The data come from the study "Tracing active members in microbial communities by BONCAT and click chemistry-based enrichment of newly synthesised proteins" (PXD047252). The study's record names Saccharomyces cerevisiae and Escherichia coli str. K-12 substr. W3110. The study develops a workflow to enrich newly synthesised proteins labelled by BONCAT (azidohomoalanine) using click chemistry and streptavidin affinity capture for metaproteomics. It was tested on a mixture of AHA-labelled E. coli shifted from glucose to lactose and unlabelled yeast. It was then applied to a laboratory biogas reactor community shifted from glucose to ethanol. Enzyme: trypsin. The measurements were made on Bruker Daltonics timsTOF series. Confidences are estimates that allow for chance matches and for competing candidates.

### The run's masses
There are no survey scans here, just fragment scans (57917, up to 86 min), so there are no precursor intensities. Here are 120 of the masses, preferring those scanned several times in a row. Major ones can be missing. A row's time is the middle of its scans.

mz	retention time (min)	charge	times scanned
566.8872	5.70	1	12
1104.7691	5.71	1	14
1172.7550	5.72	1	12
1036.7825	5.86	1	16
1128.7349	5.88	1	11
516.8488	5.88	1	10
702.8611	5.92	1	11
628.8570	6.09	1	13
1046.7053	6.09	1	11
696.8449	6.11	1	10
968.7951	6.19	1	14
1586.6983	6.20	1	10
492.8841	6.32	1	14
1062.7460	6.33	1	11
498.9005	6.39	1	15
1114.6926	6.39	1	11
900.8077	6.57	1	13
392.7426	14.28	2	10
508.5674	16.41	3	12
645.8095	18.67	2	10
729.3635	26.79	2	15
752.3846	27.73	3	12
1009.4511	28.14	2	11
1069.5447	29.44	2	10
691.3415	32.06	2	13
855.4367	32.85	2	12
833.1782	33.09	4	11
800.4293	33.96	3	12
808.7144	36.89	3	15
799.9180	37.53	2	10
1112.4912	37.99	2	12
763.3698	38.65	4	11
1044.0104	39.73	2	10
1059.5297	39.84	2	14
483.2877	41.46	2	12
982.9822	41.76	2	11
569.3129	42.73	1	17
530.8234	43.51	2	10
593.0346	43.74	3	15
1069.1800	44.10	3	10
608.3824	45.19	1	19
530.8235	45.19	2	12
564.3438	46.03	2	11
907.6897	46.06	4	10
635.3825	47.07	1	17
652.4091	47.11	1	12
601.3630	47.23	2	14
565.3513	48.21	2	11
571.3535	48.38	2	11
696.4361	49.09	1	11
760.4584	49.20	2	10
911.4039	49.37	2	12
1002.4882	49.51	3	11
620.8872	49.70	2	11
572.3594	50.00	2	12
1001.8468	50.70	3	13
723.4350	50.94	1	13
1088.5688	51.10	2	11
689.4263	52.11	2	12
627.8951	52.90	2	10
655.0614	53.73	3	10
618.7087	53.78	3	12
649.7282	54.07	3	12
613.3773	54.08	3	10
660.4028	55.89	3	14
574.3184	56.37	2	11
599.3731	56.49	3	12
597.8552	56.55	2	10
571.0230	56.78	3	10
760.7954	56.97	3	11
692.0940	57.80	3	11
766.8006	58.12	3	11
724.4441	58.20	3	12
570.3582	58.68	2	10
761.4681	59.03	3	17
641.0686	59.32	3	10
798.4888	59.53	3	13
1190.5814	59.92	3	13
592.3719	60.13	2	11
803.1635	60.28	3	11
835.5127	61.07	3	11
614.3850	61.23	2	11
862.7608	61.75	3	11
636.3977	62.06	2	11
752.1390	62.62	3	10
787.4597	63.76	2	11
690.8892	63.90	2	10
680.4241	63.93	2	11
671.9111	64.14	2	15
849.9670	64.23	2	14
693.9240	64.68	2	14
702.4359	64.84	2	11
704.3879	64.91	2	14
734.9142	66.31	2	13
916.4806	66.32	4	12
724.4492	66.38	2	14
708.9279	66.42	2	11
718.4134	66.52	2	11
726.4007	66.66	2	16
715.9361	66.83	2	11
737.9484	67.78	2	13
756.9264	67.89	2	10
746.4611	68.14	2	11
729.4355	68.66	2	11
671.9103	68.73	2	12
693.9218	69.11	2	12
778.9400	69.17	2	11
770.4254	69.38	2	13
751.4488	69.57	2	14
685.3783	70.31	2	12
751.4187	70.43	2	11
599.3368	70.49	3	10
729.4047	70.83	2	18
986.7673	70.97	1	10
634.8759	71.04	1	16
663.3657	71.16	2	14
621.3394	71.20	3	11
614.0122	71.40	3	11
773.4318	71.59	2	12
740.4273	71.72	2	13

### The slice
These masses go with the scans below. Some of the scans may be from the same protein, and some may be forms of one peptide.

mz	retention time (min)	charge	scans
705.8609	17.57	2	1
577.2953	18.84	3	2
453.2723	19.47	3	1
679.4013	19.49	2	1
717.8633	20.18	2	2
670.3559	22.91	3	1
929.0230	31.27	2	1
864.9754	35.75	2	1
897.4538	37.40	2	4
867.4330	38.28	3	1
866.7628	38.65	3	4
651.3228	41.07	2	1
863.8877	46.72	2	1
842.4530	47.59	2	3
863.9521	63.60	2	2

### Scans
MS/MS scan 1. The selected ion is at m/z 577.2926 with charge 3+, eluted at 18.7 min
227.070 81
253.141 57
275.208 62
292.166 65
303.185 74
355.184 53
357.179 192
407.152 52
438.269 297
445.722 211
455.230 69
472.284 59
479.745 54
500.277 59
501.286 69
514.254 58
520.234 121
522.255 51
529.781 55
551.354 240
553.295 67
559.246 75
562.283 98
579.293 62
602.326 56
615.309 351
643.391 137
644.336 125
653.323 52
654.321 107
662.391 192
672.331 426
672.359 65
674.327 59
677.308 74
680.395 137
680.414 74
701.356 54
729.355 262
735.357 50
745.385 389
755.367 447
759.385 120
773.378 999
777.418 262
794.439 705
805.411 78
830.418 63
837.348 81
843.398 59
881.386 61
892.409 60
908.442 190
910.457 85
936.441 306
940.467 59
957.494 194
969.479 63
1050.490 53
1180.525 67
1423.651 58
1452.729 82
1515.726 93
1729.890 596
Assignment: TLREN[+0.9840]GTYNEIYKK
Assignment confidence: fairly confident, 90%
Could also be: -
Source protein: Glutamine-binding periplasmic protein (glnH, P0AEQ5)
Fragment ions: 275.208: y2, 292.166: int. YK, 357.179: int. NEI, 438.269: y3, 472.284: a4, 500.277: b4, 529.781: y8 2+, 551.354: y4, 615.309: b5, 644.336: a6, 654.321: b6-H2O, 662.391: y5-H2O, 672.331: b6, 680.395: y5, 745.385: a7, 755.367: b7-H2O, 773.378: b7, 777.418: y6-NH3, 794.439: y6, 908.442: a8, 936.441: b8, 940.467: y7-NH3, 957.494: y7, 1050.490: b9, 1515.726: y12

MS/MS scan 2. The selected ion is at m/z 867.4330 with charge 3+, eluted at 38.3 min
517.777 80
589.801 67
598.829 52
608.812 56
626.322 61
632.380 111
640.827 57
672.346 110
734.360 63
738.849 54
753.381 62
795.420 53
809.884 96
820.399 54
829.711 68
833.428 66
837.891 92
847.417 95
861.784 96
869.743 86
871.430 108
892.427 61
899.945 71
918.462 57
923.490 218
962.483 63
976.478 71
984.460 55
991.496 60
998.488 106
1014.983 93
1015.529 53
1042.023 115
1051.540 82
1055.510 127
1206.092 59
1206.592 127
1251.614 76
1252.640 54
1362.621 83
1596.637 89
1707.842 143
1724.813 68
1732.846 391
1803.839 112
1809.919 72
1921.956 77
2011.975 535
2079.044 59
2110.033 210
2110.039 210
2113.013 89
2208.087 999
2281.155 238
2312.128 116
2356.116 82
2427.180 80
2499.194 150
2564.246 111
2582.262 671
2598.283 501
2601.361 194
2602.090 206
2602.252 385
Assignment: TAGN[+0.9840]GQFKAVGDSLEAQQYGIAFPK at M+2
Assignment confidence: tentative, 40%
Could also be: anything else (tentative, 60%)
Source protein: Glutamine-binding periplasmic protein (glnH, P0AEQ5), if the peptide is right
Fragment ions: 517.777: y9-NH3 2+, 626.322: y11 2+, 632.380: y6, 738.849: b15 2+, 795.420: y7, 923.490: y8, 1051.540: y9, 1251.614: y11, 1803.839: b18, 1921.956: y18, 2208.087: b22, 2598.283: parent

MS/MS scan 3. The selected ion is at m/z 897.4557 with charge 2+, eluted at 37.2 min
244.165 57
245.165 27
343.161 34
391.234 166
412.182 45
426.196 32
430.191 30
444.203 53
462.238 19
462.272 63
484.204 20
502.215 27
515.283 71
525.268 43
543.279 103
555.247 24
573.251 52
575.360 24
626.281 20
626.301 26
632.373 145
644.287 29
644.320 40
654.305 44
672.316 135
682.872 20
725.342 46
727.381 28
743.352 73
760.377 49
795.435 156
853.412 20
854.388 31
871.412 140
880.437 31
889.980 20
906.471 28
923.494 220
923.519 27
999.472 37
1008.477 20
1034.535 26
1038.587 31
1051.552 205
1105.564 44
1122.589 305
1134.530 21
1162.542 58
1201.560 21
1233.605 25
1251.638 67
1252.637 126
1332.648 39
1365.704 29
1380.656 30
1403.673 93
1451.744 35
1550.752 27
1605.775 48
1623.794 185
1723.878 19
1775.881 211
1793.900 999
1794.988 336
Assignment: AVGDSLEAQQYGIAFPK
Assignment confidence: confident, 99%
Could also be: -
Source protein: Glutamine-binding periplasmic protein (glnH, P0AEQ5)
Fragment ions: 244.165: y2, 343.161: b4, 391.234: y3, 412.182: b5-H2O, 430.191: b5, 462.272: y4, 515.283: a6, 525.268: b6-H2O, 543.279: b6, 575.360: y5, 632.373: y6, 644.320: a7, 654.305: b7-H2O, 672.316: b7, 682.872: y12 2+, 725.342: b8-H2O, 743.352: b8, 795.435: y7, 853.412: b9-H2O, 854.388: b9-NH3, 871.412: b9, 906.471: y8-NH3, 923.494: y8, 999.472: b10, 1034.535: y9-NH3, 1051.552: y9, 1105.564: y10-NH3, 1122.589: y10, 1162.542: b11, 1201.560: b12-H2O, 1233.605: y11-H2O, 1251.638: y11, 1332.648: b13, 1403.673: b14, 1451.744: y13, 1550.752: b15, 1605.775: y15-H2O, 1623.794: y15, 1793.900: parent

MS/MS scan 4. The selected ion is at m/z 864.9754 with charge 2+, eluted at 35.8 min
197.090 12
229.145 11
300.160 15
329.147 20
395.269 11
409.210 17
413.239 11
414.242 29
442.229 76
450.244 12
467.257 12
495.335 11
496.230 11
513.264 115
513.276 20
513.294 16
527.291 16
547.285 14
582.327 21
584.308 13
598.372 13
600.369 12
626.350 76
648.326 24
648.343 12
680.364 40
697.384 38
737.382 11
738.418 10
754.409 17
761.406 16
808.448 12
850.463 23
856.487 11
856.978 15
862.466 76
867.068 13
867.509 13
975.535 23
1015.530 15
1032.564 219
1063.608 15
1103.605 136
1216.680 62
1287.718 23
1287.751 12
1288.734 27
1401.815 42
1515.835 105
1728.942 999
Assignment: NVDLALAGITITDERK
Assignment confidence: confident, 99%
Could also be: -
Source protein: Glutamine-binding periplasmic protein (glnH, P0AEQ5)
Fragment ions: 197.090: b2-NH3, 329.147: b3, 413.239: int. DLAL, 414.242: y3-H2O, 442.229: b4, 496.230: b5-NH3, 513.264: b5, 547.285: y4, 626.350: b6, 648.326: y5, 680.364: b7-NH3, 697.384: b7, 737.382: b8-NH3, 754.409: b8, 761.406: y6, 850.463: b9-NH3, 862.466: y7, 867.509: b9, 975.535: y8, 1015.530: y9-NH3, 1032.564: y9, 1063.608: b11-H2O, 1103.605: y10, 1216.680: y11, 1287.718: y12, 1515.835: y14, 1728.942: parent

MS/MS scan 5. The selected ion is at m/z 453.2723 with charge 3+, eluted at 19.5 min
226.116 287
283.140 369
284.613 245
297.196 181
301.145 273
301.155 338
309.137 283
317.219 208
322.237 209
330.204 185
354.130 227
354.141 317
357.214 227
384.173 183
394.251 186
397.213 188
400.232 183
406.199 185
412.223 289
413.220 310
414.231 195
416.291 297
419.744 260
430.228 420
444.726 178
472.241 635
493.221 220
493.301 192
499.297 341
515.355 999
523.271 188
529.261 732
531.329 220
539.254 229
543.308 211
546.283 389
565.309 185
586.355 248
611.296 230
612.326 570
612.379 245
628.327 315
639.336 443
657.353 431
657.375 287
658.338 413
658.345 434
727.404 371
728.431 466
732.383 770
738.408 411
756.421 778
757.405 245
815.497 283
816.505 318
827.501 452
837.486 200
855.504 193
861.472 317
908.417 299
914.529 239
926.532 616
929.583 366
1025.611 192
Assignment: SVKDLDGKVVAVK
Assignment confidence: confident, 99%
Could also be: -
Source protein: Glutamine-binding periplasmic protein (glnH, P0AEQ5)
Fragment ions: 297.196: b3-H2O, 317.219: y3, 412.223: b4-H2O, 413.220: b8-H2O 2+, 416.291: y4, 430.228: b4, 515.355: y5, 543.308: b5, 586.355: y11 2+, 658.338: b6, 815.497: y8, 1025.611: y10-H2O

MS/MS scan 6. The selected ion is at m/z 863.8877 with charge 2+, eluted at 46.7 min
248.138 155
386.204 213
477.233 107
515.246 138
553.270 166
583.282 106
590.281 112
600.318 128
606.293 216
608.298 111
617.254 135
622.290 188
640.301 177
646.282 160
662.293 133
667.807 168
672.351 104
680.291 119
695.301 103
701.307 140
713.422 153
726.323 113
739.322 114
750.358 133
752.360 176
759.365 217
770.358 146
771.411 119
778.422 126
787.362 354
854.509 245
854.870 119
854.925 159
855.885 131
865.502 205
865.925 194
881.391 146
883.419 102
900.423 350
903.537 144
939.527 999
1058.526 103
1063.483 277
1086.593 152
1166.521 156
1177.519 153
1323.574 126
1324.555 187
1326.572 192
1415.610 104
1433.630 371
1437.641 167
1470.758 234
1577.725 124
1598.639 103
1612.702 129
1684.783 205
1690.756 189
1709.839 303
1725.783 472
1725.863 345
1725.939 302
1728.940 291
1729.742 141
Assignment: QFPNIDNAYMELGTN
Assignment confidence: leaning, 70%
Could also be: anything else (doubtful, 30%)
Source protein: Glutamine-binding periplasmic protein (glnH, P0AEQ5), if the peptide is right
Fragment ions: 248.138: a2, 386.204: y4-H2O, 515.246: y5-H2O, 583.282: b5-NH3, 600.318: b5, 646.282: y6-H2O, 854.870: parent-H2O 2+, 900.423: b8, 1063.483: b9, 1177.519: b10-NH3, 1323.574: b11, 1433.630: y13-H2O, 1577.725: b14-NH3

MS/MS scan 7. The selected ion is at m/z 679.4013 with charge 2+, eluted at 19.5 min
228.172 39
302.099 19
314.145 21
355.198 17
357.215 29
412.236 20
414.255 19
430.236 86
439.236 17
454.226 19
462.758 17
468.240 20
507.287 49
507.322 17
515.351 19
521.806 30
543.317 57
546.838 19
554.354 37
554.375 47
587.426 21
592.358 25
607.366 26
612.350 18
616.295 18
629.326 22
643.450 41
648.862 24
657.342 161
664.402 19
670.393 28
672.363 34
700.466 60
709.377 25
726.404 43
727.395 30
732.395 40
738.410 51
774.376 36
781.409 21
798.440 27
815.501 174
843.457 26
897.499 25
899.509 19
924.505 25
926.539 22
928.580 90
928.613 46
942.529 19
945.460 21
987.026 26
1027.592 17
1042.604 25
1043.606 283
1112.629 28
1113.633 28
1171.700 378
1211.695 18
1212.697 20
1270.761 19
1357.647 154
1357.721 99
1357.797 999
The same neutral mass as scan 5, at another charge and at about the same time. Shared peaks include that scan's b4, b5, y5 and y8.
Assignment: SVKDLDGKVVAVK
Assignment confidence: confident, 99%
Could also be: -
Source protein: Glutamine-binding periplasmic protein (glnH, P0AEQ5)
Fragment ions: 228.172: y2-H2O, 357.215: int. KDL, 430.236: b4, 462.758: b9-H2O 2+, 515.351: y5, 543.317: b5, 643.450: y6, 670.393: parent-H2O 2+, 700.466: y7, 815.501: y8, 843.457: b8, 924.505: b9-H2O, 928.580: y9, 942.529: b9, 1043.606: y10, 1112.629: b11, 1113.633: b11 isotope, 1171.700: y11, 1211.695: b12, 1212.697: b12 isotope, 1270.761: y12, 1357.797: parent

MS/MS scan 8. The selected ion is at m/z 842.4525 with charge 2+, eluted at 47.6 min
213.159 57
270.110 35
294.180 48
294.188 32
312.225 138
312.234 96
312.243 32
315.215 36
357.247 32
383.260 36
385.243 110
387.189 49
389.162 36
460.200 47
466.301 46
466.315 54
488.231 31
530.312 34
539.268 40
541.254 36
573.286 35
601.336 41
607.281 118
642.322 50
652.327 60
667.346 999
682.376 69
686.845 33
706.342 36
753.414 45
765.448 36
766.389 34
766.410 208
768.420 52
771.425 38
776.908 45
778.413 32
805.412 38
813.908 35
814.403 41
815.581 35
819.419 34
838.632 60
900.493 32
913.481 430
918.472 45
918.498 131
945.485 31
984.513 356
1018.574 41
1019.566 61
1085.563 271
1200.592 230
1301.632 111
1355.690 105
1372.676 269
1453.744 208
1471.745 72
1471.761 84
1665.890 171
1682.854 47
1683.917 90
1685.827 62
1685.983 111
Assignment: LVVATDTAFVPFEFK
Assignment confidence: confident, 99%
Could also be: -
Source protein: Glutamine-binding periplasmic protein (glnH, P0AEQ5)
Fragment ions: 213.159: b2, 294.180: y2, 312.225: b3, 383.260: b4, 387.189: int. VATD, 466.301: b5-H2O, 642.322: y11-H2O 2+, 667.346: y5, 682.376: b7-H2O, 686.845: y12 2+, 753.414: b8-H2O, 766.410: y6, 771.425: b8, 776.908: y14-H2O 2+, 900.493: b9-H2O, 913.481: y7, 918.498: b9, 984.513: y8, 1085.563: y9, 1200.592: y10, 1301.632: y11, 1372.676: y12, 1453.744: y13-H2O, 1471.745: y13

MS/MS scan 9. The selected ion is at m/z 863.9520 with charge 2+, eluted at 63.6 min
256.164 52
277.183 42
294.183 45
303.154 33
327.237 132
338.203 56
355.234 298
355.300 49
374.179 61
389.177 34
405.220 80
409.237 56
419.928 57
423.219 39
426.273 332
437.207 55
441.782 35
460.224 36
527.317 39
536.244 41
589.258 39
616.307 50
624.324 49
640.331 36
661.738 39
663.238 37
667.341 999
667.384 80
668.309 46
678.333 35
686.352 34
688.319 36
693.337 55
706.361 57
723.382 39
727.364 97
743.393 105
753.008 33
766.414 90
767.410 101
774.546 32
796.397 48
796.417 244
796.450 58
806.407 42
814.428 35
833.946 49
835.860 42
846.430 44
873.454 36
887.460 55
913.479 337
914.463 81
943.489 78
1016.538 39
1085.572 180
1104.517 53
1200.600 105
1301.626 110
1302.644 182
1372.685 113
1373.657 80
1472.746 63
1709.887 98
Compared with scan 8, this peptide measures about 43.00 Da heavier. The peaks in common include scan 8's y2, y5, y6, y7, y9, y10, y11 and y12. Moved by the same mass: that scan's b2 to 256.164, b8 to 814.428.
Assignment: [+43.0058]-LVVATDTAFVPFEFK
Assignment confidence: fairly confident, 85%
Could also be: anything else (doubtful, 15%)
Source protein: Glutamine-binding periplasmic protein (glnH, P0AEQ5)
Fragment ions: 256.164: b2, 294.183: y2, 327.237: a3, 355.234: b3, 405.220: y3-H2O, 423.219: y3, 426.273: b4, 527.317: b5, 624.324: b6-H2O, 667.341: y5, 678.333: y12-NH3 2+, 727.364: y13-H2O 2+, 743.393: b7, 766.414: y6, 796.417: b8-H2O, 814.428: b8, 913.479: y7, 943.489: b9-H2O, 1085.572: y9, 1200.600: y10, 1301.626: y11, 1372.685: y12

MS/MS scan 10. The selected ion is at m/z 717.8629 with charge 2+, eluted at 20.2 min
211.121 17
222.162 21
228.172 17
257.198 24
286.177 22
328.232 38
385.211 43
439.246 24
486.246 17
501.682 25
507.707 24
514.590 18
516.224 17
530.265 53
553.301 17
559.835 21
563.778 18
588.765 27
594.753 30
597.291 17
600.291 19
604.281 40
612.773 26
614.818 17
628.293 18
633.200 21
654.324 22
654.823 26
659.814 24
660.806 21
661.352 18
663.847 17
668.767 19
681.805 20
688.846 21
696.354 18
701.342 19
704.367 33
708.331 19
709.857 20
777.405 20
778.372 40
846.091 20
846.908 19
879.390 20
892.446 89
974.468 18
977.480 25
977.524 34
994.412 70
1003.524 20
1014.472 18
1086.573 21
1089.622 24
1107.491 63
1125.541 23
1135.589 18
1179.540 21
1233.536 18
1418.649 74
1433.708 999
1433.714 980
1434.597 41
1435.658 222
Assignment: KKAIDFSDGYYK
Assignment confidence: fairly confident, 90%
Could also be: -
Source protein: Glutamine-binding periplasmic protein (glnH, P0AEQ5)
Fragment ions: 257.198: b2, 328.232: b3, 530.265: y4, 879.390: y7, 994.412: y8, 1107.491: y9, 1125.541: b10

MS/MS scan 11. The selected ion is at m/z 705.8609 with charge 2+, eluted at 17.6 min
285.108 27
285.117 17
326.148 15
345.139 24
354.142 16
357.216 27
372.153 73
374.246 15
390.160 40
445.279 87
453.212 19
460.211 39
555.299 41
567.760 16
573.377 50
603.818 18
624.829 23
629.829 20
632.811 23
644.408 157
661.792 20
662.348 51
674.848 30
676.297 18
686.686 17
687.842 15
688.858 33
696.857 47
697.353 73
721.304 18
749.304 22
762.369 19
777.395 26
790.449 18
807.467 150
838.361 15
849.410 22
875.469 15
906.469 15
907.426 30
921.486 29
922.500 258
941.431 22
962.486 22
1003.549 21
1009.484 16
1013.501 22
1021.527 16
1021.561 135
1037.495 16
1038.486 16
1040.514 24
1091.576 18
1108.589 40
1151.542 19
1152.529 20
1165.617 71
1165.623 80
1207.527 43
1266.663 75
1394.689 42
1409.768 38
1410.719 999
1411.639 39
Assignment: SGTGSVDYAKANIK
Assignment confidence: confident, 99%
Could also be: -
Source protein: Glutamine-binding periplasmic protein (glnH, P0AEQ5)
Fragment ions: 285.117: b4-H2O, 357.216: y3-NH3, 372.153: b5-H2O, 374.246: y3, 390.160: b5, 445.279: y4, 567.760: b12-NH3 2+, 573.377: y5, 624.829: y12-H2O 2+, 632.811: b13 2+, 644.408: y6, 662.348: y13 2+, 696.857: parent-H2O 2+, 697.353: parent-NH3 2+, 749.304: b8-H2O, 790.449: y7-NH3, 807.467: y7, 838.361: b9, 922.500: y8, 1003.549: y9-H2O, 1021.561: y9, 1037.495: b11, 1091.576: y10-NH3, 1108.589: y10, 1151.542: b12, 1165.623: y11, 1266.663: y12, 1410.719: parent

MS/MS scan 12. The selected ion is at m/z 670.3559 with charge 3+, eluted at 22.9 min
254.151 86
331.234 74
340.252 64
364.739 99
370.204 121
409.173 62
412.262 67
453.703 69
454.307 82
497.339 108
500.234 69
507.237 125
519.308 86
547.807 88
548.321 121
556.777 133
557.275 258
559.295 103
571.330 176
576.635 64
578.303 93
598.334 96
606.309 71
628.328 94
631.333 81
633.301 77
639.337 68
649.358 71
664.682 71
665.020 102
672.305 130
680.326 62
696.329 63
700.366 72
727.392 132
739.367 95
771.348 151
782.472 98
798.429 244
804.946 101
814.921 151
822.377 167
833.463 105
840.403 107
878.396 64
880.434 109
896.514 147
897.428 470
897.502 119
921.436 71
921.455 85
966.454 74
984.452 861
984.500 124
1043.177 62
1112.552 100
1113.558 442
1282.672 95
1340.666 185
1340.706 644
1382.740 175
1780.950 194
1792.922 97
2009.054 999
Assignment: DLDGKVVAVKSGTGSVDYAK
Assignment confidence: confident, 99%
Could also be: -
Source protein: Glutamine-binding periplasmic protein (glnH, P0AEQ5)
Fragment ions: 547.807: b11-H2O 2+, 556.777: y11 2+, 606.309: y12 2+, 628.328: b6, 664.682: parent-NH3 3+, 665.020: parent-NH3 3+ isotope, 727.392: b7, 739.367: y7, 798.429: b8, 804.946: y16 2+, 814.921: b17 2+, 833.463: y17 2+, 840.403: y8, 897.428: y9, 897.502: b9, 966.454: y10-H2O, 984.452: y10, 1112.552: y11, 1282.672: y13, 1780.950: y18, 2009.054: parent

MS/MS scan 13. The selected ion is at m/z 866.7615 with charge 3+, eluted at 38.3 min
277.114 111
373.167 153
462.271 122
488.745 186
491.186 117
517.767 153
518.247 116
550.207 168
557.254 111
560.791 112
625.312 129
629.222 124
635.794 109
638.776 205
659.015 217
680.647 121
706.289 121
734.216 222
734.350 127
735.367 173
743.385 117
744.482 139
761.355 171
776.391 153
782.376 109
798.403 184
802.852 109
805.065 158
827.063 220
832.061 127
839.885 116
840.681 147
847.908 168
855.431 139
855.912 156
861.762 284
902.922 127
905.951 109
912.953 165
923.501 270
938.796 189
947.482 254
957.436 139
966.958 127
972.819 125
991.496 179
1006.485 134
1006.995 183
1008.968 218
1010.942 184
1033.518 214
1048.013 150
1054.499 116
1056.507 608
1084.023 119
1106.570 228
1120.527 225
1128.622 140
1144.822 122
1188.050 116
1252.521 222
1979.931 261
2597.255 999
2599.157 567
Assignment: TAGN[+0.9840]GQFKAVGDSLEAQQYGIAFPK
Assignment confidence: tentative, 40%
Could also be: anything else (tentative, 60%)
Source protein: Glutamine-binding periplasmic protein (glnH, P0AEQ5), if the peptide is right
Fragment ions: 462.271: y4, 517.767: y9-NH3 2+, 923.501: y8

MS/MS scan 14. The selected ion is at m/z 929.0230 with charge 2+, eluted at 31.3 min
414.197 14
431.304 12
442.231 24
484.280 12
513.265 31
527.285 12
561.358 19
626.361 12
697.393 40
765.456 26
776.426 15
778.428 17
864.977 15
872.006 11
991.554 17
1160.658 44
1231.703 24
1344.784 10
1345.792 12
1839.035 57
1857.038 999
Against scan 4, the neutral mass is about 128.10 Da heavier. Recurring here: that scan's b4, b5, b6 and b7. Moved by the same mass: scan 4's y5 to 776.426 (y6 here), y9 to 1160.658 (y10 here), y10 to 1231.703 (y11 here), y11 to 1344.784 (y12 here).
Assignment: NVDLALAGITITDERKK
Assignment confidence: fairly confident, 90%
Could also be: -
Source protein: Glutamine-binding periplasmic protein (glnH, P0AEQ5)
Fragment ions: 431.304: y3, 442.231: b4, 513.265: b5, 626.361: b6, 697.393: b7, 776.426: y6, 872.006: y16 2+, 1160.658: y10, 1231.703: y11, 1344.784: y12, 1345.792: y12 isotope, 1857.038: parent

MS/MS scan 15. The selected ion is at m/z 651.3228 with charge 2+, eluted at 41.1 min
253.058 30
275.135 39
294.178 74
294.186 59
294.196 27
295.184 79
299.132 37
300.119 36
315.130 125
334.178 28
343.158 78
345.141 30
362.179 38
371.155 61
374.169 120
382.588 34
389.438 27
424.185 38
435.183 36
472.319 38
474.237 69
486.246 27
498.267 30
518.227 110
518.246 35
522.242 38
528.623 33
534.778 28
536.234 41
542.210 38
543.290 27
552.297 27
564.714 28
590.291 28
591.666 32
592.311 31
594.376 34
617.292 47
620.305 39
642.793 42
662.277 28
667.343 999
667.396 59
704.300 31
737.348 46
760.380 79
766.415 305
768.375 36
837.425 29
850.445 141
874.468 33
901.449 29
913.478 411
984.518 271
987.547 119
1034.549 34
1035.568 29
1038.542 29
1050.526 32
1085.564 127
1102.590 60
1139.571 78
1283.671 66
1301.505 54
Against scan 8, this peptide measures about 382.26 Da lighter. Shared peaks include scan 8's y2, y5, y6, y7, y8 and y9. Shifted by that mass: scan 8's b9 to 536.234 (b5 here).
Assignment: TDTAFVPFEFK
Assignment confidence: confident, 99%
Could also be: -
Source protein: Glutamine-binding periplasmic protein (glnH, P0AEQ5)
Fragment ions: 294.178: y2, 300.119: b3-H2O, 334.178: y5 2+, 371.155: b4-H2O, 374.169: int. PFE, 424.185: int. FEF, 518.227: b5-H2O, 534.778: y9-NH3 2+, 536.234: b5, 543.290: y9 2+, 617.292: b6-H2O, 667.343: y5, 766.415: y6, 913.478: y7, 984.518: y8, 1085.564: y9

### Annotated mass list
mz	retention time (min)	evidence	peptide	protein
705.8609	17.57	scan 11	SGTGSVDYAKANIK	glnH
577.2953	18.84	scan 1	TLREN[+0.9840]GTYNEIYKK	glnH
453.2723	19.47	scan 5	SVKDLDGKVVAVK	glnH
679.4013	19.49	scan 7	SVKDLDGKVVAVK	glnH
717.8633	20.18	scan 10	KKAIDFSDGYYK	glnH
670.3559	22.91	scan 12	DLDGKVVAVKSGTGSVDYAK	glnH
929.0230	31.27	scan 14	NVDLALAGITITDERKK	glnH
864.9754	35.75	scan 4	NVDLALAGITITDERK	glnH
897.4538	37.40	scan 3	AVGDSLEAQQYGIAFPK	glnH
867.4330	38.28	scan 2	TAGN[+0.9840]GQFKAVGDSLEAQQYGIAFPK at M+2 (only a guess)	glnH, if the peptide is right
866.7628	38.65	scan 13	TAGN[+0.9840]GQFKAVGDSLEAQQYGIAFPK (only a guess)	glnH, if the peptide is right
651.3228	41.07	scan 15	TDTAFVPFEFK	glnH
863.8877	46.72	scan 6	QFPNIDNAYMELGTN (uncertain)	glnH, if the peptide is right
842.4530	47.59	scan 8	LVVATDTAFVPFEFK	glnH
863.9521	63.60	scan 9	[+43.0058]-LVVATDTAFVPFEFK	glnH

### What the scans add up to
- Scans 1, 3, 4, 5, 7, 8, 9, 10, 11, 12, 14 and 15: 10 peptides of Glutamine-binding periplasmic protein (glnH, P0AEQ5). These scans cover residues 27-41, 83-109, 125-151, 197-213 and 228-241 of its 248 residues. Scans 2, 6 and 13 may belong here too.